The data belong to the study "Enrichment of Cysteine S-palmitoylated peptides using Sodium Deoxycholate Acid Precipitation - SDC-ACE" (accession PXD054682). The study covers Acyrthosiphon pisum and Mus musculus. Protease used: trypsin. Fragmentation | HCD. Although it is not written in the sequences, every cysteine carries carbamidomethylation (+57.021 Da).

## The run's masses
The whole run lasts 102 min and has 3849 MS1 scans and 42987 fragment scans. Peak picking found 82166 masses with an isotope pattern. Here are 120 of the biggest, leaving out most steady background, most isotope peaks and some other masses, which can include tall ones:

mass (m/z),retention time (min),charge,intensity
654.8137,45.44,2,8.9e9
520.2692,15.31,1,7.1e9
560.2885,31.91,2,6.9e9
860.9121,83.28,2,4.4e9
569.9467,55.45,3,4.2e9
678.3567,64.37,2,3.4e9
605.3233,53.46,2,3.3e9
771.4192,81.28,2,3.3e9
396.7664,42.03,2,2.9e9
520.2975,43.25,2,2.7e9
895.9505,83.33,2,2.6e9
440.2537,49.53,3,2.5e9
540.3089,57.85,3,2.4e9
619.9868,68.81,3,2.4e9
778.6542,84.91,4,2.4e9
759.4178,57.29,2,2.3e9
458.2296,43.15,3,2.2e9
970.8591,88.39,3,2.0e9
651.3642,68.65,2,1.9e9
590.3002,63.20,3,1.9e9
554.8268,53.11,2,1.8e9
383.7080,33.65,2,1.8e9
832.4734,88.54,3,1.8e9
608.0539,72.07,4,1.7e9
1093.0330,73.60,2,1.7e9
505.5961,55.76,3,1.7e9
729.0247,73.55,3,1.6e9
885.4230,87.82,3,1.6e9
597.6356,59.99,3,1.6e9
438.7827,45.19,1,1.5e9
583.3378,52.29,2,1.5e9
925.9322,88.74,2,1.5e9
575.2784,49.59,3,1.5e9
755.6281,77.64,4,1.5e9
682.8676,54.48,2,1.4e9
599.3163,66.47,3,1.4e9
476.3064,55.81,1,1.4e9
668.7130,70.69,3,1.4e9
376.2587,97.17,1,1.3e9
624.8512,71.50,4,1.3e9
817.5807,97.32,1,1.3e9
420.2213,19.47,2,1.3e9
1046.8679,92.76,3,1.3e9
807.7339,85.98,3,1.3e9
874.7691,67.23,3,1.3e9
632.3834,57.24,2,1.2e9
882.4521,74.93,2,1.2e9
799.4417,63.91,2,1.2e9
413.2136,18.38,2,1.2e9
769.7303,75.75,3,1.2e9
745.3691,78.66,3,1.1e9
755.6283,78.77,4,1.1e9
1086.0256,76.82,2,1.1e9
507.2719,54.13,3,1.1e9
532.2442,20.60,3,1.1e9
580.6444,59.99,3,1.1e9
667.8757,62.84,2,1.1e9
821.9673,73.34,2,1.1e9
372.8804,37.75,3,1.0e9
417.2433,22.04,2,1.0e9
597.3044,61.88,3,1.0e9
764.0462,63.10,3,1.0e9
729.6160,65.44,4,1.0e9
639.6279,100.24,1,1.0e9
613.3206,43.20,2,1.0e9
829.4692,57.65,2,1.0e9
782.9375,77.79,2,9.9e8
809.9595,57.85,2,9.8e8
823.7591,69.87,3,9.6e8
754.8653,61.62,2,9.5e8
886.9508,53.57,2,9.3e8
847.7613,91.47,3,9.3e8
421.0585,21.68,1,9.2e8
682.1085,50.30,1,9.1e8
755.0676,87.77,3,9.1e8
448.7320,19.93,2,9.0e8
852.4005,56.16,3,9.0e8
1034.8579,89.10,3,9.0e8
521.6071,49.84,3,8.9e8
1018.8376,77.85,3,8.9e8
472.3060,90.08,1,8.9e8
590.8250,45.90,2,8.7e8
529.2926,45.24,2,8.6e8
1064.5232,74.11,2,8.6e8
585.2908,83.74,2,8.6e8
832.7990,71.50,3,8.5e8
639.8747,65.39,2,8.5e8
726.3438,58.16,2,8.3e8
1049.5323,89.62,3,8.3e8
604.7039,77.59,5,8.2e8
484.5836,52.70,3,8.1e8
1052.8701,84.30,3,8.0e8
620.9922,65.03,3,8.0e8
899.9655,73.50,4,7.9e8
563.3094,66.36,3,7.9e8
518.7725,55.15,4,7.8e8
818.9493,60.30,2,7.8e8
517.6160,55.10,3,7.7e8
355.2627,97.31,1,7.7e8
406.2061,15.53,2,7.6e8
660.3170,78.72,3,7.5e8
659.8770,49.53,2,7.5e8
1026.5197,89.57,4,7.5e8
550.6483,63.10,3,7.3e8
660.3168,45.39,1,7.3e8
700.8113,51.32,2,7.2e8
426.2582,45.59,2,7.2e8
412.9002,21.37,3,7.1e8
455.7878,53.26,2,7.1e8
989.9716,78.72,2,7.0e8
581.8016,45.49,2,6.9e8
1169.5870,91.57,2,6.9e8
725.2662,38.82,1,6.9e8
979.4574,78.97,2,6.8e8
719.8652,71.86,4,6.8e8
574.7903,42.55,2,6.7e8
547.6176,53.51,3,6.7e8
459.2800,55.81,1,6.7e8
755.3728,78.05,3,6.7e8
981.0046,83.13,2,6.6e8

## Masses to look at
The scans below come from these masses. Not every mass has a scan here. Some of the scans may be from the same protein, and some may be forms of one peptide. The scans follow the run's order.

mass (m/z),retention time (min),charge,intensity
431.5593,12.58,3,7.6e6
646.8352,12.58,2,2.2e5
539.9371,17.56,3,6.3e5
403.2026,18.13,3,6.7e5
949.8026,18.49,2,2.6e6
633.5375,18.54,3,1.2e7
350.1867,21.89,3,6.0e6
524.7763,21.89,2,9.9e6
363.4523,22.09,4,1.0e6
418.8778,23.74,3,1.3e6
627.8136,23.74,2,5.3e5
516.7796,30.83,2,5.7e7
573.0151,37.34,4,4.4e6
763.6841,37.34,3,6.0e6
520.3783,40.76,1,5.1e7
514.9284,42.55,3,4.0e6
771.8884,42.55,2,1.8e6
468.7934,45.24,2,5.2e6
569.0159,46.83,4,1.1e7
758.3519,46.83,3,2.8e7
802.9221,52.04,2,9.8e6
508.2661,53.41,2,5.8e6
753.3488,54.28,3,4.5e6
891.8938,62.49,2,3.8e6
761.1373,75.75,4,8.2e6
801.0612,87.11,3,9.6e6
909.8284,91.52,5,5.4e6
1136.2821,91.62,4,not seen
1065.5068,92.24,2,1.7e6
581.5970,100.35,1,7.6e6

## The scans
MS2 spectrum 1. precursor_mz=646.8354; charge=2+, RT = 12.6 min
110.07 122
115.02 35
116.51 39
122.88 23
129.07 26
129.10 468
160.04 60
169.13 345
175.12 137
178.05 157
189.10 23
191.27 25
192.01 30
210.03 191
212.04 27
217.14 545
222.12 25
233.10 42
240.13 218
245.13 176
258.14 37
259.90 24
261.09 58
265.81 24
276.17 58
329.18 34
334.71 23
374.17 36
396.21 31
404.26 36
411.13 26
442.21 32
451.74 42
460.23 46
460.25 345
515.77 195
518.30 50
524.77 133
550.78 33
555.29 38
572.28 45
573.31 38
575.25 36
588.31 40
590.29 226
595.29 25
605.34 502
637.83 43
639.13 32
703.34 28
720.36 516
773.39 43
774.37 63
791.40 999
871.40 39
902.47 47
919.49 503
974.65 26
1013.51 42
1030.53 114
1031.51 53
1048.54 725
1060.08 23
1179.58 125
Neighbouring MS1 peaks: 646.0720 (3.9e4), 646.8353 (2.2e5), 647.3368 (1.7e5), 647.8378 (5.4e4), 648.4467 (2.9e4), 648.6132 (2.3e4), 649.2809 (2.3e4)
Annotated peaks:
- y1, 175.12
- y2, 276.17
- y3, 404.26
- y4, 518.30
- y5, 605.34
- y6, 720.36
- y7, 791.40
- y7++, 396.21
- y8, 919.49
- y8++, 460.25
- y9, 1048.54
- y9++, 524.77
- y10, 1179.58
- y10++, 590.29
- b2, 245.13
- b3, 374.17
- b5, 573.31
- y5-NH3, 588.31
- y6-NH3, 703.34
- y7-H2O, 773.39
- y7-NH3, 774.37
- y8-NH3, 902.47
- y8-NH3++, 451.74
- y9-H2O, 1030.53
- y9-NH3, 1031.51
- y9-H2O++, 515.77
- b5-H2O, 555.29
- b8-H2O, 871.40
- a2, 217.14
- p-H2O++, 637.83
- int(ME-CO), 233.10
- int(EK-H2O), 240.13
- int(EK), 258.14
- int(ME), 261.09
- int(EKA), 329.18
Match: IMEKADSNKTR - almost certain
From: Synaptosomal-associated protein 25 (Snap25, P60879)

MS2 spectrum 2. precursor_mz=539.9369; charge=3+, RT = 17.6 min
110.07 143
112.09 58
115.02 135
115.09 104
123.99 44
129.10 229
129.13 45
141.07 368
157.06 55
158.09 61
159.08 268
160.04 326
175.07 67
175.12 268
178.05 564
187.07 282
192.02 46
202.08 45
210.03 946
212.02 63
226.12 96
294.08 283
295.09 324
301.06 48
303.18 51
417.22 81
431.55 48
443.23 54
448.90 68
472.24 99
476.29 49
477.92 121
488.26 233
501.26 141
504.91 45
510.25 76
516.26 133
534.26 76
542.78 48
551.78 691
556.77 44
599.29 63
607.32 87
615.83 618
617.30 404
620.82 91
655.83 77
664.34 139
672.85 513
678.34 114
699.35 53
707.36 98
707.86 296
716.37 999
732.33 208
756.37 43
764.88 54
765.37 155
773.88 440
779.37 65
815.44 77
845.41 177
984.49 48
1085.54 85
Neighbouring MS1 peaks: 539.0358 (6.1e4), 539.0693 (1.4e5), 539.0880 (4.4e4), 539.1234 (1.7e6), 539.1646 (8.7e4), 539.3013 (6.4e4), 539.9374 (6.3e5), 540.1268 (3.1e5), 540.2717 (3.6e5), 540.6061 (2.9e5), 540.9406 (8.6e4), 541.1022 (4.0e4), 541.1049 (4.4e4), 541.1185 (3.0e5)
Annotated peaks:
- y1, 175.12
- y2, 303.18
- y3, 417.22
- y4, 488.26
- y6, 732.33
- y7, 845.41
- y9++, 551.78
- y10++, 615.83
- y11++, 672.85
- y11+++, 448.90
- y12++, 716.37
- y12+++, 477.92
- y13++, 773.88
- y13+++, 516.26
- b2, 187.07
- b9++, 501.26
- y1-NH3, 158.09
- y9-NH3, 1085.54
- y9-H2O++, 542.78
- y10-NH3++, 607.32
- y11-NH3++, 664.34
- y12-H2O++, 707.36
- y12-NH3++, 707.86
- y13-H2O++, 764.88
- y13-NH3++, 765.37
- b7-NH3, 756.37
- b10-H2O++, 556.77
- a2, 159.08
- p-NH3+++, 534.26
- int(SN), 202.08
- imm. R-NH3, 112.09
Match: ADSNKTRIDEANQR - almost certain
From: Synaptosomal-associated protein 25 (Snap25, P60879)

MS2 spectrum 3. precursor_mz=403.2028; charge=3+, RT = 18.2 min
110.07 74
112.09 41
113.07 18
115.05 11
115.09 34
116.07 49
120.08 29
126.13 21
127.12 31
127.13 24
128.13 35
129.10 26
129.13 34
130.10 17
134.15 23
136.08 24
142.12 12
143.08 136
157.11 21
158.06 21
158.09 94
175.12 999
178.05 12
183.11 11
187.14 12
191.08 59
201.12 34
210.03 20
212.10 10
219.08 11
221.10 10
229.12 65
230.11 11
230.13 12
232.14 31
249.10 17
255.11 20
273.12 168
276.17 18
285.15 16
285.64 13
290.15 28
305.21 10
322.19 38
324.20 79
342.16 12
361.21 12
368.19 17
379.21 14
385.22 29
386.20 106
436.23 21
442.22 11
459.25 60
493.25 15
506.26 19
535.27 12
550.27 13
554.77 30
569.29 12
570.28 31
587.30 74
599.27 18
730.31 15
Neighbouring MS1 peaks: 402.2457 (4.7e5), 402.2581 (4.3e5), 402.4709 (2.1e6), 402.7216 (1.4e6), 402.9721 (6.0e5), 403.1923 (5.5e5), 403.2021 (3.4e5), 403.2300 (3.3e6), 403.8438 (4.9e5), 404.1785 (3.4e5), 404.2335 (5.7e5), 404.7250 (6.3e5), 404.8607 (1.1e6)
Annotated peaks:
- y1, 175.12
- y2, 232.14
- y3, 379.21
- y4, 436.23
- y5, 493.25
- y6, 550.27
- y13++, 554.77
- y1-H2O, 157.11
- y1-NH3, 158.09
- int(GG), 115.05
- imm. R-NH3, 112.09
- imm. F, 120.08
Match: VSRSGGGGGGGFGR - almost certain
From: Keratin, type II cytoskeletal 5 (KRT5, P13647, Homo sapiens) (or a close relative), a common contaminant

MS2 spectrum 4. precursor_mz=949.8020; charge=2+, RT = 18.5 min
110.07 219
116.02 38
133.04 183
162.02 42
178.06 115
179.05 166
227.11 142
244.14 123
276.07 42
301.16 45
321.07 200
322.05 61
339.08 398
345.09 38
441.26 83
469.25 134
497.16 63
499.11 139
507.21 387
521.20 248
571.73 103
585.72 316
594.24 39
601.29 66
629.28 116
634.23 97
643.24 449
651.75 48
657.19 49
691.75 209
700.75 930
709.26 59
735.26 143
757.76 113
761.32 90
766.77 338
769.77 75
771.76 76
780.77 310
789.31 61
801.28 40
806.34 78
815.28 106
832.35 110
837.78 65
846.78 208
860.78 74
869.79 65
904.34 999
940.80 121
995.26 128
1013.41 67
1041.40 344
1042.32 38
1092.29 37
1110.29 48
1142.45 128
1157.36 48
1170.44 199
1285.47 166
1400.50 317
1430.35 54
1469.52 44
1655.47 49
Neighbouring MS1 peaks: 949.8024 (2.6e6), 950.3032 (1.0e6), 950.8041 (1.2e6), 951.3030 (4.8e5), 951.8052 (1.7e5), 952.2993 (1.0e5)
Annotated peaks:
- y1, 179.05
- y2, 339.08
- y3, 499.11
- y7, 995.26
- y8, 1110.29
- y10, 1430.35
- y13, 1655.47
- b2, 244.14
- b3, 301.16
- b5, 469.25
- b6, 629.28
- b7, 789.31
- b8, 904.34
- b9, 1041.40
- b9++, 521.20
- b10, 1170.44
- b10++, 585.72
- b11, 1285.47
- b11++, 643.24
- b12, 1400.50
- b12++, 700.75
- b13++, 780.77
- b14++, 860.78
- y2-H2O, 321.07
- y8-H2O, 1092.29
- b2-NH3, 227.11
- b11-H2O++, 634.23
- b12-H2O++, 691.75
- b13-H2O++, 771.76
- a5, 441.26
- a6, 601.29
- a7, 761.32
- a9, 1013.41
- a10, 1142.45
- p-H2O++, 940.80
- int(CD), 276.07
- int(DHED), 497.16
- imm. H, 110.07
- imm. C(cam), 133.04
Match: SRGPACCDHEDDCCC - almost certain
From: KPRP N-terminal and LCE C-terminal like protein (Kplce, G5E8Z3)

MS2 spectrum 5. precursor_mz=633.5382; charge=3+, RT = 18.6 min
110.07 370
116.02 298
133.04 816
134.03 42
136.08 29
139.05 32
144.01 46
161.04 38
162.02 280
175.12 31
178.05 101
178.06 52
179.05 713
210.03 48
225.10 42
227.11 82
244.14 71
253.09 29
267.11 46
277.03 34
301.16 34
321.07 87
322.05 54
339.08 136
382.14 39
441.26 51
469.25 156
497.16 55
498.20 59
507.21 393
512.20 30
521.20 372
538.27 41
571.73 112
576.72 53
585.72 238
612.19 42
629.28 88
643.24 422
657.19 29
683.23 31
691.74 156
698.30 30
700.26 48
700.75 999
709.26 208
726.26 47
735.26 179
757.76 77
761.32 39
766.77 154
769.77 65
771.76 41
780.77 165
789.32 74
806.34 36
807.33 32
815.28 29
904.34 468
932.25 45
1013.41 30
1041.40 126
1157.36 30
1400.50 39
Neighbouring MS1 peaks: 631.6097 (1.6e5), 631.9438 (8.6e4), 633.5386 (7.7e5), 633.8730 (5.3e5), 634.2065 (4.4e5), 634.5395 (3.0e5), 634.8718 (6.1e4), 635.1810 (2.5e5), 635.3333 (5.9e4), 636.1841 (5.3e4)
The same neutral mass as scan 4, in a different charge state and at about the same time. Recurring here: scan 4's b9++, b10++, b11++, b12, b12++, b13++, y1 and y2.
Annotated peaks:
- y1, 179.05
- y2, 339.08
- b2, 244.14
- b3, 301.16
- b5, 469.25
- b6, 629.28
- b8, 904.34
- b9, 1041.40
- b9++, 521.20
- b10++, 585.72
- b11++, 643.24
- b12, 1400.50
- b12++, 700.75
- b13++, 780.77
- y1-H2O, 161.04
- y2-H2O, 321.07
- b2-NH3, 227.11
- b9-H2O++, 512.20
- b10-H2O++, 576.72
- b12-H2O++, 691.74
- b13-H2O++, 771.76
- a5, 441.26
- a9, 1013.41
- int(DH-CO), 225.10
- int(DH), 253.09
- int(HE), 267.11
- int(DHE), 382.14
- int(DHED), 497.16
- imm. H, 110.07
- imm. C(cam), 133.04
Match: SRGPACCDHEDDCCC - almost certain
From: KPRP N-terminal and LCE C-terminal like protein (Kplce, G5E8Z3)

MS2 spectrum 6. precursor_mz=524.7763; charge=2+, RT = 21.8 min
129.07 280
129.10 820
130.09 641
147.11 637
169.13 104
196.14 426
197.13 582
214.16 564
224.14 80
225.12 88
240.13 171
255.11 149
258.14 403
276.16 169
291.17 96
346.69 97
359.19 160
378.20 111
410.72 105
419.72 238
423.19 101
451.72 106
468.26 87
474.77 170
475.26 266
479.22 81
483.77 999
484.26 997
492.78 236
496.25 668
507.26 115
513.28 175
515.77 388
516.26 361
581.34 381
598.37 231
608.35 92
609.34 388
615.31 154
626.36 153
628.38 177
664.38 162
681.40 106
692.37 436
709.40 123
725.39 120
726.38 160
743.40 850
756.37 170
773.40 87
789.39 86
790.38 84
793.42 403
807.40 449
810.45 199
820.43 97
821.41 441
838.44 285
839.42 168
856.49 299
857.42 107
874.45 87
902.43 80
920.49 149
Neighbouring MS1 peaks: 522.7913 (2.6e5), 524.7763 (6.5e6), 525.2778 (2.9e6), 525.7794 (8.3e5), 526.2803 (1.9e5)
Annotated peaks:
- y1, 147.11
- y2, 276.16
- y3, 423.19
- y5, 692.37
- y5++, 346.69
- y6, 807.40
- y7, 920.49
- b4, 513.28
- b5, 626.36
- b6, 773.40
- b7, 902.43
- b7++, 451.72
- y1-H2O, 129.10
- y1-NH3, 130.09
- y2-H2O, 258.14
- y3-CH4SO, 359.19
- y5-CH4SO, 628.38
- y6-CH4SO, 743.40
- y6-H2O, 789.39
- y6-NH3, 790.38
- y7-CH4SO, 856.49
- b2-H2O, 224.14
- b2-NH3, 225.12
- b4-NH3, 496.25
- b5-H2O, 608.35
- b5-NH3, 609.34
- b6-CH4SO, 709.40
- b6-NH3, 756.37
- b6-H2O++, 378.20
- b7-CH4SO, 838.44
- a2, 214.16
- a5, 598.37
- a7, 874.45
- p-CH4SO++, 492.78
- p-H2O++, 515.77
- p-NH3++, 516.26
Match: QIDRIM[+15.9949]EK - almost certain
From: Synaptosomal-associated protein 25 (Snap25, P60879)

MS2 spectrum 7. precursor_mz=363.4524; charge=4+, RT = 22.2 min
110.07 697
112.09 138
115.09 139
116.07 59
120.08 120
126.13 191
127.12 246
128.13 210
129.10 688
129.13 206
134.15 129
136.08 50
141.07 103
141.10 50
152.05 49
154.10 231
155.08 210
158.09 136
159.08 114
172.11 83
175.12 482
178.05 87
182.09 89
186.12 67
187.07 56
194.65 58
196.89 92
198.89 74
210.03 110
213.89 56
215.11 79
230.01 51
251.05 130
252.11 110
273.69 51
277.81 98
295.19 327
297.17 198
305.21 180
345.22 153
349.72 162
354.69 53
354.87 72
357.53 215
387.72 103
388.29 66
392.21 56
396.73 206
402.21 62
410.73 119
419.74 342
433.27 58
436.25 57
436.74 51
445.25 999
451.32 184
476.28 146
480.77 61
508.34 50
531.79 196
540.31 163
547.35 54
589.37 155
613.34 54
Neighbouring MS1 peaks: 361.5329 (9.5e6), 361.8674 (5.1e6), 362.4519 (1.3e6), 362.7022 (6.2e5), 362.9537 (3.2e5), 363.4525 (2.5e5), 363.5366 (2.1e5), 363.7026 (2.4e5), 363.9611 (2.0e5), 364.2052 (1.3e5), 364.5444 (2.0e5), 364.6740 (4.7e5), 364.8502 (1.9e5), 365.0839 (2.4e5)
Annotated peaks:
- y1, 175.12
- y3, 345.22
- y7++, 419.74
- y8++, 476.28
- y9++, 540.31
- b2, 186.12
- y1-NH3, 158.09
- y9-NH3++, 531.79
- imm. H, 110.07
- imm. R-NH3, 112.09
Match: GKGEQIAREHGIR - almost certain
From: Ras-related protein Rab-10 (Rab10, P61027)

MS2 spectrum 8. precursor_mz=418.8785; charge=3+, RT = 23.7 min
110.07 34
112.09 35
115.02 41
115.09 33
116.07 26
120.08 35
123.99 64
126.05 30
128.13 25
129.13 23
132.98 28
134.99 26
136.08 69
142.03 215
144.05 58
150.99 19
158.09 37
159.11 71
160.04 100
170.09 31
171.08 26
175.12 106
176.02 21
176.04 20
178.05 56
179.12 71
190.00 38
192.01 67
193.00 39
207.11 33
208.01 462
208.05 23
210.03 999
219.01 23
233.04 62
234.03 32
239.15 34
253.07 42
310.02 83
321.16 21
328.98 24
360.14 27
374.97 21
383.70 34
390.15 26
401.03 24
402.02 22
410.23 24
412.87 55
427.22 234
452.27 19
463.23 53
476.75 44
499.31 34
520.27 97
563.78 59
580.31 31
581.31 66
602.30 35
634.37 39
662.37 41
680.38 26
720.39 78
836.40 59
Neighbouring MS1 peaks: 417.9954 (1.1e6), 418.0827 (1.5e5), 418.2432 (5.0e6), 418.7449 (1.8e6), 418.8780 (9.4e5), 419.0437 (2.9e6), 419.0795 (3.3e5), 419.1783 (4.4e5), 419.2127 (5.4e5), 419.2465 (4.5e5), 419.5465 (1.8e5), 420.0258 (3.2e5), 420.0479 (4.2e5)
Annotated peaks:
- y1, 175.12
- y5, 463.23
- y7++, 383.70
- y8++, 427.22
- y9++, 476.75
- y10++, 520.27
- y11++, 563.78
- y1-NH3, 158.09
- y6-NH3, 602.30
- y8-NH3, 836.40
- p-H2O+++, 412.87
- imm. R-NH3, 112.09
- imm. F, 120.08
Match: QSSVSFRSGGSR - almost certain
From: Keratin, type II cytoskeletal 5 (KRT5, P13647, Homo sapiens) (or a close relative), a common contaminant

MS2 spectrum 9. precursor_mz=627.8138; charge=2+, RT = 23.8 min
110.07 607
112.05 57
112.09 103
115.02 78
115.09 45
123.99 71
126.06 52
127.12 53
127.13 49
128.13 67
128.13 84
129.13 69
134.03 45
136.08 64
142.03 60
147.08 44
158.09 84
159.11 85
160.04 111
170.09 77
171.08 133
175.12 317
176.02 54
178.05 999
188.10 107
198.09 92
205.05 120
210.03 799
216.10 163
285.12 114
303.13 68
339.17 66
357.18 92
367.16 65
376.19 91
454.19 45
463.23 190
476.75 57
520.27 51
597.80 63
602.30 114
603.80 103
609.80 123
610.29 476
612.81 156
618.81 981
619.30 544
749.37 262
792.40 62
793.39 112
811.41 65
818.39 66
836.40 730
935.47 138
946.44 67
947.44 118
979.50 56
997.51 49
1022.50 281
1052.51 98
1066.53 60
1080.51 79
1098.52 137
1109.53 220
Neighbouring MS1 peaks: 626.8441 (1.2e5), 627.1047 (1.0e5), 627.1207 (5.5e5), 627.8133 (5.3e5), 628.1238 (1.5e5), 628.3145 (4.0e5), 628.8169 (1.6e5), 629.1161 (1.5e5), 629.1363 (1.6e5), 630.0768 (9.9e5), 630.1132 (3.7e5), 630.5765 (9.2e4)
Same neutral mass as scan 8, at another charge and at about the same time. The peaks in common include that scan's y1, y5, y9++ and y10++.
Annotated peaks:
- y1, 175.12
- y4, 376.19
- y5, 463.23
- y9++, 476.75
- y10++, 520.27
- b2, 216.10
- b3, 303.13
- b7, 792.40
- b11, 1080.51
- y1-NH3, 158.09
- y6-NH3, 602.30
- y7-NH3, 749.37
- y8-NH3, 836.40
- y9-NH3, 935.47
- y10-NH3, 1022.50
- y11-NH3, 1109.53
- b2-H2O, 198.09
- b3-H2O, 285.12
- a2, 188.10
- a11, 1052.51
- p-H2O++, 618.81
- p-NH3++, 619.30
- imm. R-NH3, 112.09
Match: QSSVSFRSGGSR - highly likely
From: Keratin, type II cytoskeletal 5 (KRT5, P13647, Homo sapiens) (or a close relative), a common contaminant

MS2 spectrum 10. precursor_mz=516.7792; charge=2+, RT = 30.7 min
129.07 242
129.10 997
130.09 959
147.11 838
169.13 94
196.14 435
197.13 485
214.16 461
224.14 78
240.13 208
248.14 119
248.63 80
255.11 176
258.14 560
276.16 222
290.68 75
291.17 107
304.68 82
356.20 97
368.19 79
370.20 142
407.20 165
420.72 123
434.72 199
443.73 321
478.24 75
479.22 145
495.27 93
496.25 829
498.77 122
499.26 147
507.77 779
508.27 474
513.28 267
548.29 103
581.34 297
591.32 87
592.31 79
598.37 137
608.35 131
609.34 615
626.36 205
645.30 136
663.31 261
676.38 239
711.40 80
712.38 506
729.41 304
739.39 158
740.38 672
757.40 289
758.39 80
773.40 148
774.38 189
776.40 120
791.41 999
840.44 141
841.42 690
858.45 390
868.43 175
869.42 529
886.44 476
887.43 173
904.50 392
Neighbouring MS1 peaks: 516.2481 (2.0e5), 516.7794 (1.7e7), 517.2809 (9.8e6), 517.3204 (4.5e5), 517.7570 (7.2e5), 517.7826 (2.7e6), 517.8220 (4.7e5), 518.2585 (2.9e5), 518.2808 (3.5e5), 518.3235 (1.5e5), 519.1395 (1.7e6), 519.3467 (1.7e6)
Relative to scan 6, the neutral mass is about 15.99 Da lighter. The peaks in common include that scan's b4, b5, y1 and y2. Shifted by that mass, divided by the ion's charge: that scan's b6 to 757.40, b7 to 886.44, b7++ to 443.73, y3 to 407.20, y5 to 676.38.
Annotated peaks:
- y1, 147.11
- y2, 276.16
- y3, 407.20
- y5, 676.38
- y6, 791.41
- y7, 904.50
- b4, 513.28
- b5, 626.36
- b6, 757.40
- b7, 886.44
- b7++, 443.73
- y1-H2O, 129.10
- y1-NH3, 130.09
- y2-H2O, 258.14
- y6-H2O, 773.40
- y6-NH3, 774.38
- b2-H2O, 224.14
- b4-H2O, 495.27
- b4-NH3, 496.25
- b4-H2O++, 248.14
- b4-NH3++, 248.63
- b5-H2O, 608.35
- b5-NH3, 609.34
- b5-H2O++, 304.68
- b6-H2O, 739.39
- b6-NH3, 740.38
- b6-H2O++, 370.20
- b7-H2O, 868.43
- b7-NH3, 869.42
- b7-H2O++, 434.72
- a2, 214.16
- a5, 598.37
- a6, 729.41
- a7, 858.45
- p-H2O++, 507.77
- p-NH3++, 508.27
Match: QIDRIMEK - almost certain
From: Synaptosomal-associated protein 25 (Snap25, P60879)

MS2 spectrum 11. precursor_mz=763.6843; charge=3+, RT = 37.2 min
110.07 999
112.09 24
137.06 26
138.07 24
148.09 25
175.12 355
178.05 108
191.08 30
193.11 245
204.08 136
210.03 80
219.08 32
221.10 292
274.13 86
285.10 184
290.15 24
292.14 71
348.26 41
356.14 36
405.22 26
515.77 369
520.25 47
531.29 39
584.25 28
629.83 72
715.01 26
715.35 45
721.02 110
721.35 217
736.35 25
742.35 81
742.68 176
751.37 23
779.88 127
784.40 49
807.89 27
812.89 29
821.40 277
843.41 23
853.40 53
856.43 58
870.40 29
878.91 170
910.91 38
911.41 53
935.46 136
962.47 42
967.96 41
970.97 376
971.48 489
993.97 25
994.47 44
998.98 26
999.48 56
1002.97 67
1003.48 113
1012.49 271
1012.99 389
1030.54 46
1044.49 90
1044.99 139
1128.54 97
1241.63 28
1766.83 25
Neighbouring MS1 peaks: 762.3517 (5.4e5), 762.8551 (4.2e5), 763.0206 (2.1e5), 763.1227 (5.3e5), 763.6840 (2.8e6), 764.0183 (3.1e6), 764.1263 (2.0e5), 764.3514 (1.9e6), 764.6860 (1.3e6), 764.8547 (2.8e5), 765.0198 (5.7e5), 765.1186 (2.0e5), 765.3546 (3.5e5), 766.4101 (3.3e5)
Annotated peaks:
- y1, 175.12
- y2, 290.15
- y4, 531.29
- y8, 1030.54
- y8++, 515.77
- y10++, 629.83
- y12++, 751.37
- y13++, 779.88
- y14++, 853.40
- y15++, 910.91
- y17++, 1002.97
- b2, 285.10
- b3, 356.14
- b5, 584.25
- y6-NH3, 784.40
- y9-NH3, 1128.54
- y10-NH3, 1241.63
- y14-CH4SO++, 821.40
- y15-CH4SO++, 878.91
- y17-CH4SO++, 970.97
- y17-H2O++, 993.97
- y17-NH3++, 994.47
- b2-CH4SO, 221.10
- b3-CH4SO, 292.14
- b4-CH4SO, 405.22
- b5-CH4SO, 520.25
- p-CH4SO+++, 742.35
- imm. H, 110.07
- imm. R-NH3, 112.09
- p-CH4SO+++ isotope, 742.68
- y15++ isotope, 911.41
- y17-CH4SO++ isotope, 971.48
- y17++ isotope, 1003.48
Match: HM[+15.9949]ALDM[+15.9949]GNEIDTQNRQIDR - almost certain
From: Synaptosomal-associated protein 25 (Snap25, P60879)

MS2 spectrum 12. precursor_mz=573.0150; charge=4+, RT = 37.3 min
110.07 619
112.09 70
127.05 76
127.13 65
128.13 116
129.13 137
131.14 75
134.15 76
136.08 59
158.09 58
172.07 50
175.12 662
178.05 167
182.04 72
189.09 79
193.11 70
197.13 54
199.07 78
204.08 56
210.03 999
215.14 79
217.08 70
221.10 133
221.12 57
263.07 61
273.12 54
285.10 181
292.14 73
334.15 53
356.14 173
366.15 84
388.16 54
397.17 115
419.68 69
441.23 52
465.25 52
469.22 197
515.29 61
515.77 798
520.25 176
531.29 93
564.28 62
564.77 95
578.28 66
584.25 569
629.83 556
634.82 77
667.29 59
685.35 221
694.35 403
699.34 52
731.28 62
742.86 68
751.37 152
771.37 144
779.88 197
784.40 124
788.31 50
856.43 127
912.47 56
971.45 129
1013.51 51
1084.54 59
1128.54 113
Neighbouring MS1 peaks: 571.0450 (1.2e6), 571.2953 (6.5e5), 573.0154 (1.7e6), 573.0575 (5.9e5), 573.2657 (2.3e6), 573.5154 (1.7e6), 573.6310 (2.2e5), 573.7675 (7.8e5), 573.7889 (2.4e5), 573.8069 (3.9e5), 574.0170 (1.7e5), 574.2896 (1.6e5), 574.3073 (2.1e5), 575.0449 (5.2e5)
The same neutral mass as scan 11, at another charge and at about the same time. The peaks in common include scan 11's b3, b5, y1, y4, y8++, y10++, y12++ and y13++.
Annotated peaks:
- y1, 175.12
- y4, 531.29
- y7++, 465.25
- y8++, 515.77
- y10++, 629.83
- y11++, 694.35
- y12++, 751.37
- y13++, 779.88
- b2, 285.10
- b3, 356.14
- b4, 469.22
- b5, 584.25
- b6, 731.28
- b6++, 366.15
- b7, 788.31
- y1-NH3, 158.09
- y2-NH3, 273.12
- y6-NH3, 784.40
- y7-NH3, 912.47
- y8-NH3, 1013.51
- y9-NH3, 1128.54
- y9-H2O++, 564.28
- y9-NH3++, 564.77
- y11-H2O++, 685.35
- y12-NH3++, 742.86
- y13-NH3++, 771.37
- b2-CH4SO, 221.10
- b3-CH4SO, 292.14
- b5-CH4SO, 520.25
- b6-CH4SO, 667.29
- a4, 441.23
- int(GN), 172.07
- int(DT-CO), 189.09
- int(DT-H2O), 199.07
- int(DT), 217.08
- int(DM[+15.9949]), 263.07
- imm. H, 110.07
- imm. R-NH3, 112.09
Match: HM[+15.9949]ALDM[+15.9949]GNEIDTQNRQIDR - almost certain
From: Synaptosomal-associated protein 25 (Snap25, P60879)

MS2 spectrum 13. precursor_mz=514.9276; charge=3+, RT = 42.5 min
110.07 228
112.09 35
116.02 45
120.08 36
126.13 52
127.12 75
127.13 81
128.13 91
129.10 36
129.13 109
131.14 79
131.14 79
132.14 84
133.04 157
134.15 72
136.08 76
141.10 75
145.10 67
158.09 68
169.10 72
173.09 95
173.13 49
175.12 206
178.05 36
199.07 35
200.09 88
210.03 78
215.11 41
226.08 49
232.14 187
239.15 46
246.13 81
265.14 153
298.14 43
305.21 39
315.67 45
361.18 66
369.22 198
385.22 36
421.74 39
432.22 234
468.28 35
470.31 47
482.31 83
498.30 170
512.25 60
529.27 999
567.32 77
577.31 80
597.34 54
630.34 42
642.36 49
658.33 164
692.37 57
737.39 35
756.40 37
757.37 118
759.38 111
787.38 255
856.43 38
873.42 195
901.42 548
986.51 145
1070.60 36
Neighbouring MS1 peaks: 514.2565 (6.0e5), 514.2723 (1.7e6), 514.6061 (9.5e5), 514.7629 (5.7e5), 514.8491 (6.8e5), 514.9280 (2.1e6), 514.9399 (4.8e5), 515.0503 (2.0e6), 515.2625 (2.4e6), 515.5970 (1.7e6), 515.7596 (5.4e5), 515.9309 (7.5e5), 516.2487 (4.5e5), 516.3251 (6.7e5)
Annotated peaks:
- y1, 175.12
- y2, 232.14
- y3, 361.18
- y4, 432.22
- y5, 529.27
- y5++, 265.14
- y6, 642.36
- y7, 756.40
- b3, 385.22
- b4, 498.30
- b5, 658.33
- b6, 787.38
- b7, 901.42
- y1-NH3, 158.09
- y2-NH3, 215.11
- y5-NH3, 512.25
- b2-NH3, 239.15
- b2-NH3++, 120.08
- a4, 470.31
- a5, 630.34
- a6, 759.38
- a7, 873.42
- int(PA-CO), 141.10
- int(PA), 169.10
- int(PAE), 298.14
- imm. R-NH3, 112.09
- imm. C(cam), 133.04
Match: VRELCENLPAEGR - almost certain
From: Serine/threonine-protein phosphatase 2A 65 kDa regulatory subunit A beta isoform (Ppp2r1b, Q7TNP2)

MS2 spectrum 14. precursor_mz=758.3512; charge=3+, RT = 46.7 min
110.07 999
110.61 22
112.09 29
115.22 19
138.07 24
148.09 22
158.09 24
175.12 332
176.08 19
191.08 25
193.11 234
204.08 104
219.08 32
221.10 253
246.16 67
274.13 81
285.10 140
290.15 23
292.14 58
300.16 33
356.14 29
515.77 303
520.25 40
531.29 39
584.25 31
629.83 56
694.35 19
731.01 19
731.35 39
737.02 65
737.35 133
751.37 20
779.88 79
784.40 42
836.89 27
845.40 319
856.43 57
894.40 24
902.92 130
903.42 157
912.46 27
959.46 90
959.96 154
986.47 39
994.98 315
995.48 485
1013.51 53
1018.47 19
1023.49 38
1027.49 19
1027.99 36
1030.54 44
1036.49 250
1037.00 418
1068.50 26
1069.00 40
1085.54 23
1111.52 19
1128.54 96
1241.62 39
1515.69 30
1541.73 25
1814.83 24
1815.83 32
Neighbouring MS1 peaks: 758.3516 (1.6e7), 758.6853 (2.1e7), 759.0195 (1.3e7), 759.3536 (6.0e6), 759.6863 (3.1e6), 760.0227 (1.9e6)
Compared with scan 12, the neutral mass is about 16.00 Da lighter. Recurring here: scan 12's b5, y1, y4, y8++, y10++, y11++, y12++ and y13++.
Annotated peaks:
- y1, 175.12
- y2, 290.15
- y4, 531.29
- y8, 1030.54
- y8++, 515.77
- y10++, 629.83
- y11++, 694.35
- y12++, 751.37
- y13++, 779.88
- y14++, 845.40
- y15++, 902.92
- y16++, 959.46
- y17++, 994.98
- y18++, 1068.50
- b2, 285.10
- b3, 356.14
- b5, 584.25
- y1-NH3, 158.09
- y6-NH3, 784.40
- y7-NH3, 912.46
- y8-NH3, 1013.51
- y9-NH3, 1128.54
- y10-NH3, 1241.62
- y13-NH3, 1541.73
- y14-NH3++, 836.89
- y15-NH3++, 894.40
- y17-NH3++, 986.47
- y18-CH4SO++, 1036.49
- b2-CH4SO, 221.10
- b3-CH4SO, 292.14
- b5-CH4SO, 520.25
- p-CH4SO+++, 737.02
- int(M[+15.9949]A-CO), 191.08
- int(M[+15.9949]A), 219.08
- int(ALD), 300.16
- imm. H, 110.07
- imm. R-NH3, 112.09
- p-CH4SO+++ isotope, 737.35
- y15++ isotope, 903.42
- y16++ isotope, 959.96
- y17++ isotope, 995.48
- y18-CH4SO++ isotope, 1037.00
- y18++ isotope, 1069.00
Match: HM[+15.9949]ALDMGNEIDTQNRQIDR - almost certain
From: Synaptosomal-associated protein 25 (Snap25, P60879)

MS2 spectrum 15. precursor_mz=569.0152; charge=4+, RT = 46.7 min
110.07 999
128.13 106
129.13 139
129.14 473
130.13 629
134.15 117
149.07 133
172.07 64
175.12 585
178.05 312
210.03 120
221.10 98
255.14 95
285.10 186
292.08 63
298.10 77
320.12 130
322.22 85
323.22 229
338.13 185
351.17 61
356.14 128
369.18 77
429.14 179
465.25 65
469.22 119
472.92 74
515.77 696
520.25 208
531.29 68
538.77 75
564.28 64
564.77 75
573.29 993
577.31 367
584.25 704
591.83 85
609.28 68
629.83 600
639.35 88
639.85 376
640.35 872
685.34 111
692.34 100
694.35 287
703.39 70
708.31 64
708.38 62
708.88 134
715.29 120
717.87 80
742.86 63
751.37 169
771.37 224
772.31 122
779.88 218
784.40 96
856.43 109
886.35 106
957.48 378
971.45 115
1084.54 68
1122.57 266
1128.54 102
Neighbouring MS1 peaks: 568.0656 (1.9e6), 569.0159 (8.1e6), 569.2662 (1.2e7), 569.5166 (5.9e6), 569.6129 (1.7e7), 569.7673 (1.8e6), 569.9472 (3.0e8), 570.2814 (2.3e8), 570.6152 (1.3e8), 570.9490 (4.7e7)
Same neutral mass as scan 14, at another charge and at about the same time. Shared peaks include that scan's b5, y1, y4, y8++, y10++, y11++, y12++ and y13++.
Annotated peaks:
- y1, 175.12
- y4, 531.29
- y7++, 465.25
- y8++, 515.77
- y9++, 573.29
- y10++, 629.83
- y11++, 694.35
- y12++, 751.37
- y13++, 779.88
- y13+++, 520.25
- b2, 285.10
- b3, 356.14
- b4, 469.22
- b5, 584.25
- b6, 715.29
- b7, 772.31
- b8, 886.35
- y6-NH3, 784.40
- y9-NH3, 1128.54
- y9-H2O++, 564.28
- y9-NH3++, 564.77
- y11-H2O++, 685.34
- y12-NH3++, 742.86
- y13-NH3++, 771.37
- b2-CH4SO, 221.10
- b3-H2O, 338.13
- b7-CH4SO, 708.31
- int(GN), 172.07
- imm. H, 110.07
Match: HM[+15.9949]ALDMGNEIDTQNRQIDR - almost certain
From: Synaptosomal-associated protein 25 (Snap25, P60879)

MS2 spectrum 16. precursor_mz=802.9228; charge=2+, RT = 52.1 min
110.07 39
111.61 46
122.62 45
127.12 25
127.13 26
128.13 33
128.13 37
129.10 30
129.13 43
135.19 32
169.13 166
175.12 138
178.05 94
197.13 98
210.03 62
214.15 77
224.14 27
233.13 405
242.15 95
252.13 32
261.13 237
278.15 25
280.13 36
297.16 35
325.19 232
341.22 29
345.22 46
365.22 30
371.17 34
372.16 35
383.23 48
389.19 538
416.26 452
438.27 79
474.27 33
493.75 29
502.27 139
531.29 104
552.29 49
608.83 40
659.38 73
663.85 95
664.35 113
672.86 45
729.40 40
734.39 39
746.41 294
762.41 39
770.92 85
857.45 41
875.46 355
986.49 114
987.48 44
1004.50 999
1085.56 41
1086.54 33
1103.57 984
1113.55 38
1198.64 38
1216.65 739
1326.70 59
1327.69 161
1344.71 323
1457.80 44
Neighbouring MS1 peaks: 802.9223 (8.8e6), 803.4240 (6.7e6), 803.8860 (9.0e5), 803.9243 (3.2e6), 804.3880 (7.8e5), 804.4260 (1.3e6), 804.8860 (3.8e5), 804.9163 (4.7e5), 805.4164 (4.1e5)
Annotated peaks:
- y1, 175.12
- y3, 345.22
- y4, 416.26
- y5, 531.29
- y6, 659.38
- y7, 746.41
- y8, 875.46
- y9, 1004.50
- y10, 1103.57
- y10++, 552.29
- y11, 1216.65
- y11++, 608.83
- y12, 1344.71
- y12++, 672.86
- y13, 1457.80
- y13++, 729.40
- b2, 261.13
- b3, 389.19
- b4, 502.27
- y8-H2O, 857.45
- y9-H2O, 986.49
- y9-NH3, 987.48
- y9-H2O++, 493.75
- y10-H2O, 1085.56
- y10-NH3, 1086.54
- y11-H2O, 1198.64
- y12-H2O, 1326.70
- y12-NH3, 1327.69
- y12-H2O++, 663.85
- y12-NH3++, 664.35
- b2-CH4SO, 197.13
- b3-CH4SO, 325.19
- b3-H2O, 371.17
- b3-NH3, 372.16
- b4-CH4SO, 438.27
- a2, 233.13
- a4, 474.27
- p-CH4SO++, 770.92
- int(LQ-CO), 214.15
- int(LQ), 242.15
- int(QLV), 341.22
Match: M[+15.9949]LQLVEESKDAGIR - almost certain
From: Synaptosomal-associated protein 25 (Snap25, P60879)

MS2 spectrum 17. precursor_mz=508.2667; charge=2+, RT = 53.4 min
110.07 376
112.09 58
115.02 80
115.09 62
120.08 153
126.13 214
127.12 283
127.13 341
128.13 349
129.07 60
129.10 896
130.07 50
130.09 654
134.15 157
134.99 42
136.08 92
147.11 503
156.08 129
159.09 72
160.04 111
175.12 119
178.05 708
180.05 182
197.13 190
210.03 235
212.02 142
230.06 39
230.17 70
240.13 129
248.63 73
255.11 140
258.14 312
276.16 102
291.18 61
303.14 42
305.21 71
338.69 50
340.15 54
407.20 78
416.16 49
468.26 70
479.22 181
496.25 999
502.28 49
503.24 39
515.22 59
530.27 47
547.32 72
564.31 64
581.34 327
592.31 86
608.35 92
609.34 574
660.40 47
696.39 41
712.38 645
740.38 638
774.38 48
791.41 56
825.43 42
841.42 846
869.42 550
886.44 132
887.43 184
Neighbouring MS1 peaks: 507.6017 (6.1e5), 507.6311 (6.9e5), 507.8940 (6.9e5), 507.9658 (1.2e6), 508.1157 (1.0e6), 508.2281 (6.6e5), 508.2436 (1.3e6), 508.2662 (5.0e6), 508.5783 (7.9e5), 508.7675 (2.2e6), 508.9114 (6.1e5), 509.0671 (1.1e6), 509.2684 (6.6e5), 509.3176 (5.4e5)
Relative to scan 10, the neutral mass is about 17.02 Da lighter. Recurring here: scan 10's y1, y2, y3 and y6. Moved by the same mass: scan 10's b4 to 496.25, b5 to 609.34, b6 to 740.38, b7 to 869.42.
Annotated peaks:
- y1, 147.11
- y2, 276.16
- y3, 407.20
- y5++, 338.69
- y6, 791.41
- b3, 340.15
- b4, 496.25
- b4++, 248.63
- b5, 609.34
- b6, 740.38
- b7, 869.42
- y1-H2O, 129.10
- y1-NH3, 130.09
- y2-H2O, 258.14
- y6-NH3, 774.38
- b4-NH3, 479.22
- b5-NH3, 592.31
- a2, 197.13
- a4, 468.26
- a5, 581.34
- a6, 712.38
- a7, 841.42
- int(RIME), 530.27
- imm. R-NH3, 112.09
Match: [-17.0265]-QIDRIMEK - almost certain
From: Synaptosomal-associated protein 25 (Snap25, P60879)

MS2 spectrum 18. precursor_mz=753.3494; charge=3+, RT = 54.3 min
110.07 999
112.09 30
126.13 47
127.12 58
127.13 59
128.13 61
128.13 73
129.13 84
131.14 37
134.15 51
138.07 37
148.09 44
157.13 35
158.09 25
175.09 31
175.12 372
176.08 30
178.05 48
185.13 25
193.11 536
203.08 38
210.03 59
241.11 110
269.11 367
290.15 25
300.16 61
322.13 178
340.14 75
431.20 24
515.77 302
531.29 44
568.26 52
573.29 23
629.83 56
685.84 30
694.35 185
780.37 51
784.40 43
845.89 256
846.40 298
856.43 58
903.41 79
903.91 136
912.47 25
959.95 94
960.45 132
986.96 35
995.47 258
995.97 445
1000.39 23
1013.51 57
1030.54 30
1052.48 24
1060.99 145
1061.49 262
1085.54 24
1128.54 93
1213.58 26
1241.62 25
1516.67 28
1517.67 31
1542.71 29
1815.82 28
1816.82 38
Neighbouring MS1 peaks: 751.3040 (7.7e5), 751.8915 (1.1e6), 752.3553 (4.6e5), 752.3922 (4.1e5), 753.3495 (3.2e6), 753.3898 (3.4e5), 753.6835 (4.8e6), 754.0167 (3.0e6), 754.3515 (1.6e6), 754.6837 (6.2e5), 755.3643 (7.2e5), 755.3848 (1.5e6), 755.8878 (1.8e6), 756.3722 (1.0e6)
Against scan 15, this peptide measures about 15.01 Da lighter. Shared peaks include that scan's y1, y4, y8++, y9++, y10++ and y11++.
Annotated peaks:
- y1, 175.12
- y2, 290.15
- y4, 531.29
- y8, 1030.54
- y8++, 515.77
- y9++, 573.29
- y10++, 629.83
- y11++, 694.35
- y13++, 780.37
- y14++, 845.89
- y15++, 903.41
- y16++, 959.95
- y17++, 995.47
- y18++, 1060.99
- b2, 269.11
- b3, 340.14
- b5, 568.26
- b9, 1000.39
- y1-NH3, 158.09
- y6-NH3, 784.40
- y7-NH3, 912.47
- y8-NH3, 1013.51
- y9-NH3, 1128.54
- y10-NH3, 1241.62
- y11-NH3++, 685.84
- y13-NH3, 1542.71
- y17-NH3++, 986.96
- y18-NH3++, 1052.48
- b3-H2O, 322.13
- a2, 241.11
- int(AL-CO), 157.13
- int(MA-CO), 175.09
- int(AL), 185.13
- int(MA), 203.08
- int(ALD), 300.16
- int(MALD), 431.20
- imm. H, 110.07
- imm. R-NH3, 112.09
- y14++ isotope, 846.40
- y15++ isotope, 903.91
- y16++ isotope, 960.45
- y17++ isotope, 995.97
- y18++ isotope, 1061.49
Match: HMALDMGN[+0.9840]EIDTQNRQIDR - almost certain
From: Synaptosomal-associated protein 25 (Snap25, P60879)

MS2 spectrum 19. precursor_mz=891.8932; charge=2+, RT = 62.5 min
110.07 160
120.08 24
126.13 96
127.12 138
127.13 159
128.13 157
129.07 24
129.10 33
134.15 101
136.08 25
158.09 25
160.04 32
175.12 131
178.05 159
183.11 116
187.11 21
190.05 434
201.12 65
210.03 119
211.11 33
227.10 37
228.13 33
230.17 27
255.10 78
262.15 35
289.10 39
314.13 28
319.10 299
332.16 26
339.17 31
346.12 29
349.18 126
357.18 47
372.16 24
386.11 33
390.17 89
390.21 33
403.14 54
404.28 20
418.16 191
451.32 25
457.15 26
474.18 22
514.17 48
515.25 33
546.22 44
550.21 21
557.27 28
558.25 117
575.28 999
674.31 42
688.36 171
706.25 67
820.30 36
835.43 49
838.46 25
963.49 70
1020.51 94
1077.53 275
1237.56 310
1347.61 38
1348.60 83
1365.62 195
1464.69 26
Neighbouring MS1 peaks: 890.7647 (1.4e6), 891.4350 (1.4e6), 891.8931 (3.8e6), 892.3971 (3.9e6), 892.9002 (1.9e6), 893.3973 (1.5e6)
Annotated peaks:
- y1, 175.12
- y2, 262.15
- y3, 349.18
- y5, 575.28
- y6, 688.36
- y7, 835.43
- y9, 963.49
- y10, 1020.51
- y11, 1077.53
- y12, 1237.56
- y13, 1365.62
- y14, 1464.69
- b1, 190.05
- b2, 319.10
- b3, 418.16
- b4, 546.22
- b5, 706.25
- b7, 820.30
- y1-NH3, 158.09
- y3-NH3, 332.16
- y5-H2O, 557.27
- y5-NH3, 558.25
- y13-H2O, 1347.61
- y13-NH3, 1348.60
- y13-H2O++, 674.31
- b2-CH4SO, 255.10
- a3, 390.17
- int(GA), 129.07
- int(PE), 227.10
- int(VQ), 228.13
- int(QC), 289.10
- int(PES), 314.13
- int(EVQ-H2O), 339.17
- int(QCG), 346.12
- int(EVQ), 357.18
- int(QCGG), 403.14
- imm. F, 120.08
Match: [+42.0106]-M[+15.9949]EVQCGGAGFIPESSR - almost certain
From: GTPase IMAP family member 4 (Gimap4, Q99JY3)

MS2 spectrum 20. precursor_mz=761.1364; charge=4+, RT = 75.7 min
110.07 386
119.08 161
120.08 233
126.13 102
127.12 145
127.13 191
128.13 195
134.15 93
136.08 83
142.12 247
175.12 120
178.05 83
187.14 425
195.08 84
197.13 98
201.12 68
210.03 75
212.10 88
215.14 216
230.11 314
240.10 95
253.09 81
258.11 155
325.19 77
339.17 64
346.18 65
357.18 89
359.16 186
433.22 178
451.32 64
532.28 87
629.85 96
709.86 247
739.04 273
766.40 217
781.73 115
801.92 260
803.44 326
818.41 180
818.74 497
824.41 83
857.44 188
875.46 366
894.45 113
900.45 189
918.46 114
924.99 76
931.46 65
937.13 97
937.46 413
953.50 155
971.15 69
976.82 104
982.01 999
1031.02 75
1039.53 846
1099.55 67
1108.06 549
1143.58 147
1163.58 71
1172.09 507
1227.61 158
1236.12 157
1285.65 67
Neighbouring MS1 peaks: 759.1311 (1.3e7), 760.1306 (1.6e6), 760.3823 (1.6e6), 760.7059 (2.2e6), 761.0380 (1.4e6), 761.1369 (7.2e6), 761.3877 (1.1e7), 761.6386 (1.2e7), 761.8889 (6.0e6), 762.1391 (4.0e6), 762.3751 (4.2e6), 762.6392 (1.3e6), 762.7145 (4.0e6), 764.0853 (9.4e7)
Annotated peaks:
- y1, 175.12
- y4, 346.18
- y5, 433.22
- y6, 532.28
- y9, 803.44
- y10, 918.46
- y13++, 629.85
- y14++, 709.86
- y15++, 766.40
- y16++, 801.92
- y17++, 875.46
- y18++, 924.99
- y19++, 953.50
- y20++, 982.01
- y21++, 1039.53
- y22++, 1108.06
- y22+++, 739.04
- y23++, 1143.58
- y24++, 1172.09
- y24+++, 781.73
- y25++, 1236.12
- y25+++, 824.41
- y26++, 1285.65
- y26+++, 857.44
- y27+++, 900.45
- y29+++, 976.82
- b2, 215.14
- b28+++, 937.46
- y21-NH3++, 1031.02
- y22-NH3++, 1099.55
- y24-NH3++, 1163.58
- y25-NH3++, 1227.61
- b2-H2O, 197.13
- b3-H2O, 325.19
- a2, 187.14
- int(TQ-H2O), 212.10
- int(TQ), 230.11
- int(QE-H2O), 240.10
- int(HD), 253.09
- int(QE), 258.11
- int(QEV-H2O), 339.17
- int(QEV), 357.18
- int(TQE), 359.16
- imm. H, 110.07
- imm. F, 120.08
Match: ITQEVQGAHDGGVFALCALRDGTLVSGGGR - almost certain
From: Echinoderm microtubule-associated protein-like 2 (Eml2, Q7TNG5)

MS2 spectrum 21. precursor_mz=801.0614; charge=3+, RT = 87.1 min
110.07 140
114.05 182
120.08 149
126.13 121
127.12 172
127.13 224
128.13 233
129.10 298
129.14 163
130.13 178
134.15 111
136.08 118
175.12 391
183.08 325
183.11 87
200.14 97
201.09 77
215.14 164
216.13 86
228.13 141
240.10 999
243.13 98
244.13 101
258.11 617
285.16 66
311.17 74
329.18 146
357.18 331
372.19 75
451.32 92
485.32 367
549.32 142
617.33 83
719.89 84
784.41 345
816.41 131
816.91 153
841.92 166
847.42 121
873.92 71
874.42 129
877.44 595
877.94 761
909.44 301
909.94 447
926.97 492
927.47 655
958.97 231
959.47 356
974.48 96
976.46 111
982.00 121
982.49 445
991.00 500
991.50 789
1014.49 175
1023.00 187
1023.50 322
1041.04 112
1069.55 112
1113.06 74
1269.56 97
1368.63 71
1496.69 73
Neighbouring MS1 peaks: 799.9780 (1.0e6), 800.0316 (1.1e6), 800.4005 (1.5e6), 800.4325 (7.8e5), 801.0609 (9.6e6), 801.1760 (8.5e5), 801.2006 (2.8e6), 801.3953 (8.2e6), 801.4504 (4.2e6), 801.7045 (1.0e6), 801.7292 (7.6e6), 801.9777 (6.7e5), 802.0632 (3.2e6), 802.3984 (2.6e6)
Annotated peaks:
- y1, 175.12
- y4, 549.32
- y7, 974.48
- y12++, 816.41
- y13++, 873.92
- y14++, 909.44
- y15++, 958.97
- y16++, 1023.00
- b1, 114.05
- b2, 201.09
- b3, 258.11
- b4, 357.18
- y4-CH4SO, 485.32
- y8-H2O, 1069.55
- y12-CH4SO++, 784.41
- y13-CH4SO++, 841.92
- y14-CH4SO++, 877.44
- y15-CH4SO++, 926.97
- y16-CH4SO++, 991.00
- y16-NH3++, 1014.49
- b2-H2O, 183.08
- b3-H2O, 240.10
- a4, 329.18
- int(SGV), 244.13
- int(GVQ), 285.16
- int(SGVQ), 372.19
- imm. F, 120.08
- imm. Y, 136.08
- y12++ isotope, 816.91
- y13++ isotope, 874.42
- y14-CH4SO++ isotope, 877.94
- y14++ isotope, 909.94
- y15-CH4SO++ isotope, 927.47
- y15++ isotope, 959.47
- y16-CH4SO++ isotope, 991.50
- y16++ isotope, 1023.50
Match: [+42.0106]-ASGVQVADEVCRIFYDM[+15.9949]KVR - almost certain
From: Destrin (Dstn, Q9R0P5)

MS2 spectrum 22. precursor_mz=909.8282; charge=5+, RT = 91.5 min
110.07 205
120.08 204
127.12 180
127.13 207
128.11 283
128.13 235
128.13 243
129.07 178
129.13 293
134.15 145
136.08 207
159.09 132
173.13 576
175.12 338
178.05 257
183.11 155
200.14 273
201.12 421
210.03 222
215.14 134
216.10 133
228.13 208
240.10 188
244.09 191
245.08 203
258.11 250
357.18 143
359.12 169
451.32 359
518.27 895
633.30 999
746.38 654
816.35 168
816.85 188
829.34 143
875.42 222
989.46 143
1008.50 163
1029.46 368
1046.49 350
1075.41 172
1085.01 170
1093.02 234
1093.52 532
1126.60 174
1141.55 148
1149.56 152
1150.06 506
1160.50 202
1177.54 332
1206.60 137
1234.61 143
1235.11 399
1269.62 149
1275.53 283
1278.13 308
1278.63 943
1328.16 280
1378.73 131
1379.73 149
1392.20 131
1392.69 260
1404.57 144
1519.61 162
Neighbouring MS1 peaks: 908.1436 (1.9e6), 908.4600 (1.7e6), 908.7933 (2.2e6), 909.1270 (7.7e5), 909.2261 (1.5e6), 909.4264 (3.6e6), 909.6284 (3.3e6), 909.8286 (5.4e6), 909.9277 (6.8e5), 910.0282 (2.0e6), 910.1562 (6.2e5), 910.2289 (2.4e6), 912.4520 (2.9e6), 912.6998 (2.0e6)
Annotated peaks:
- y1, 175.12
- y4, 518.27
- y5, 633.30
- y6, 746.38
- y7, 875.42
- y8, 989.46
- y9, 1046.49
- y10, 1177.54
- y19++, 1093.02
- y20++, 1149.56
- y22++, 1234.61
- y23++, 1278.13
- b2, 201.12
- b9, 1029.46
- b10, 1160.50
- b11, 1275.53
- b12, 1404.57
- b14++, 816.35
- y23-NH3++, 1269.62
- b2-H2O, 183.11
- a2, 173.13
- int(NL-CO), 200.14
- int(TN), 216.10
- int(NL), 228.13
- int(EQ-H2O), 240.10
- int(EN), 244.09
- int(DE), 245.08
- int(EQ), 258.11
- int(ENL), 357.18
- int(DEN), 359.12
- imm. H, 110.07
- b14++ isotope, 816.85
- y19++ isotope, 1093.52
- y20++ isotope, 1150.06
- y22++ isotope, 1235.11
- y23++ isotope, 1278.63
Match: VTNDARENEMDENLEQVSGIIGNLRHMALDMGNEIDTQNR picked at isotope +3 - more likely than not
From: Synaptosomal-associated protein 25 (Snap25, P60879), if the peptide is right

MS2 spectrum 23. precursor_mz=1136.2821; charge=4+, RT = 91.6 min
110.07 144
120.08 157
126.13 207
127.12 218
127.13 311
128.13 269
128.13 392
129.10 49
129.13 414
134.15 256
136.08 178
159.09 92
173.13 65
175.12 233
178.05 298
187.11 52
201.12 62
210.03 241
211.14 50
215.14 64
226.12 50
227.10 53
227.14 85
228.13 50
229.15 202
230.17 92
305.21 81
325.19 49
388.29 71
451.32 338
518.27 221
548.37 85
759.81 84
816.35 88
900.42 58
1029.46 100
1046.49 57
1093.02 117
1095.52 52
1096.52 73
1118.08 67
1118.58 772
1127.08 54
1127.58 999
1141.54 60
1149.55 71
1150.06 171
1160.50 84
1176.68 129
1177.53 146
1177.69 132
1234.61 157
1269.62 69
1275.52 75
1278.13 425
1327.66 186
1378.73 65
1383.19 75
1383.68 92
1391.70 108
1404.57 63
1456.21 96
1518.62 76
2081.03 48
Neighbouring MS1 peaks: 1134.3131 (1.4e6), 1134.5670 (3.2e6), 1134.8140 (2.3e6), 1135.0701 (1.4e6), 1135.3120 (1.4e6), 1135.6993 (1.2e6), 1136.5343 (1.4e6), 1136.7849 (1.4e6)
Annotated peaks:
- y1, 175.12
- y4, 518.27
- y9, 1046.49
- y10, 1177.53
- y19++, 1093.02
- y20++, 1149.55
- y22++, 1234.61
- y23++, 1278.13
- y24++, 1327.66
- y25++, 1391.70
- y26++, 1456.21
- b2, 201.12
- b8, 900.42
- b9, 1029.46
- b10, 1160.50
- b11, 1275.52
- b12, 1404.57
- b13, 1518.62
- b13++, 759.81
- b14++, 816.35
- y23-NH3++, 1269.62
- a2, 173.13
- imm. H, 110.07
- y20++ isotope, 1150.06
Match: VTNDARENEMDENLEQVSGIIGNLRHMALDMGNEIDTQNR - highly likely
From: Synaptosomal-associated protein 25 (Snap25, P60879)

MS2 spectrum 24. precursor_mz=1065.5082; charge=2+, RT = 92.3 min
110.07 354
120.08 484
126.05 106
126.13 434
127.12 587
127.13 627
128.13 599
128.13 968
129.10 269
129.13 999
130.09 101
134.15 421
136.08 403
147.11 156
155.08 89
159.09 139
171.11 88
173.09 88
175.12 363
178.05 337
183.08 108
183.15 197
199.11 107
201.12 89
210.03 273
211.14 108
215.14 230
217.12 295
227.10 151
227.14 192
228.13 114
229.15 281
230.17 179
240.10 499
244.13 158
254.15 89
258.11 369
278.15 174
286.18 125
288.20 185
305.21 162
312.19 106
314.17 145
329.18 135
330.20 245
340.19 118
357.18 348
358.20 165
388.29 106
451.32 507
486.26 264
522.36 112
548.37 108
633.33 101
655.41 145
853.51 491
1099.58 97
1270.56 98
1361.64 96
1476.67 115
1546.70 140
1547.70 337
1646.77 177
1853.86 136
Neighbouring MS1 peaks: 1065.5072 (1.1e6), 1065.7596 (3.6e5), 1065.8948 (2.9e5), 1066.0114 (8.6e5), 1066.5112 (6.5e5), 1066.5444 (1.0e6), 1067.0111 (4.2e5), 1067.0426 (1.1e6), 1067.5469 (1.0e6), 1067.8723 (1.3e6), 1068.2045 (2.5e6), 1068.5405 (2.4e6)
Compared with scan 21, this peptide measures about 271.16 Da lighter. Recurring here: that scan's b3 and b4. Moved by the same mass: that scan's y4 to 278.15 (y2 here).
Annotated peaks:
- y1, 147.11
- y2, 278.15
- y12, 1546.70
- b3, 258.11
- b4, 357.18
- y1-H2O, 129.10
- y1-NH3, 130.09
- b2-H2O, 183.08
- b3-H2O, 240.10
- a2, 173.09
- a4, 329.18
- imm. F, 120.08
- imm. Y, 136.08
Match: [+42.0106]-ASGVQVADEVCRIFYDMK - highly likely
From: Destrin (Dstn, Q9R0P5)

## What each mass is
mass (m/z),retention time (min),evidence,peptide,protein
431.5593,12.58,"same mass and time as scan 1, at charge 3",IMEKADSNKTR,Snap25
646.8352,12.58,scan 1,IMEKADSNKTR,Snap25
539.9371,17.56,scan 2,ADSNKTRIDEANQR,Snap25
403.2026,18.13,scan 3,VSRSGGGGGGGFGR,"KRT5 of Homo sapiens (or a close relative), a contaminant"
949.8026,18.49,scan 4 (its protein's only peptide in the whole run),SRGPACCDHEDDCCC,Kplce (rests on one peptide)
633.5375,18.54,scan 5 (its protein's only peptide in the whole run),SRGPACCDHEDDCCC,Kplce (rests on one peptide)
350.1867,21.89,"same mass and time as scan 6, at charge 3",QIDRIM[+15.9949]EK,Snap25
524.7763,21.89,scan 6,QIDRIM[+15.9949]EK,Snap25
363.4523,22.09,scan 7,GKGEQIAREHGIR,Rab10
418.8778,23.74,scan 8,QSSVSFRSGGSR,"KRT5 of Homo sapiens (or a close relative), a contaminant"
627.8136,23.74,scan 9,QSSVSFRSGGSR,"KRT5 of Homo sapiens (or a close relative), a contaminant"
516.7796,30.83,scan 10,QIDRIMEK,Snap25
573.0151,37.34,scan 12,HM[+15.9949]ALDM[+15.9949]GNEIDTQNRQIDR,Snap25
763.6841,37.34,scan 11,HM[+15.9949]ALDM[+15.9949]GNEIDTQNRQIDR,Snap25
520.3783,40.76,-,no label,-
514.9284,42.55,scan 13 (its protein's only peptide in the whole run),VRELCENLPAEGR,Ppp2r1b (rests on one peptide)
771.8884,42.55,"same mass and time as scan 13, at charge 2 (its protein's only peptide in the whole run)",VRELCENLPAEGR,Ppp2r1b (rests on one peptide)
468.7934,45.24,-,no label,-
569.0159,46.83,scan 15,HM[+15.9949]ALDMGNEIDTQNRQIDR,Snap25
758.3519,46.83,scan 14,HM[+15.9949]ALDMGNEIDTQNRQIDR,Snap25
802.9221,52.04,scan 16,M[+15.9949]LQLVEESKDAGIR,Snap25
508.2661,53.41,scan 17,[-17.0265]-QIDRIMEK,Snap25
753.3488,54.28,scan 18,HMALDMGN[+0.9840]EIDTQNRQIDR,Snap25
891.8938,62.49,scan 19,[+42.0106]-M[+15.9949]EVQCGGAGFIPESSR,Gimap4
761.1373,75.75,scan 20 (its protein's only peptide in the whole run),ITQEVQGAHDGGVFALCALRDGTLVSGGGR,Eml2 (rests on one peptide)
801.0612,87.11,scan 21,[+42.0106]-ASGVQVADEVCRIFYDM[+15.9949]KVR,Dstn
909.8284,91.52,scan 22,VTNDARENEMDENLEQVSGIIGNLRHMALDMGNEIDTQNR picked at isotope +3 (uncertain),"Snap25, if the peptide is right"
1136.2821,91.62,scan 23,VTNDARENEMDENLEQVSGIIGNLRHMALDMGNEIDTQNR,Snap25
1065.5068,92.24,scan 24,[+42.0106]-ASGVQVADEVCRIFYDMK,Dstn
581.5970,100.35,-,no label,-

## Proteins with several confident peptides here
- Scans 1, 2, 6, 10, 11, 12, 14, 15, 16, 17, 18 and 23: 6 peptides of Synaptosomal-associated protein 25 (Snap25, P60879). These scans cover residues 32-45 and 137-198 of its 206 residues. Scan 22 may belong here too.
- Scans 3, 8 and 9: 2 peptides of Keratin, type II cytoskeletal 5 (KRT5, P13647, Homo sapiens), a common contaminant. These scans cover residues 4-15 and 35-48 of its 590 residues.
- Scans 21 and 24: 2 peptides of Destrin (Dstn, Q9R0P5). These scans cover residues 2-21 of its 165 residues.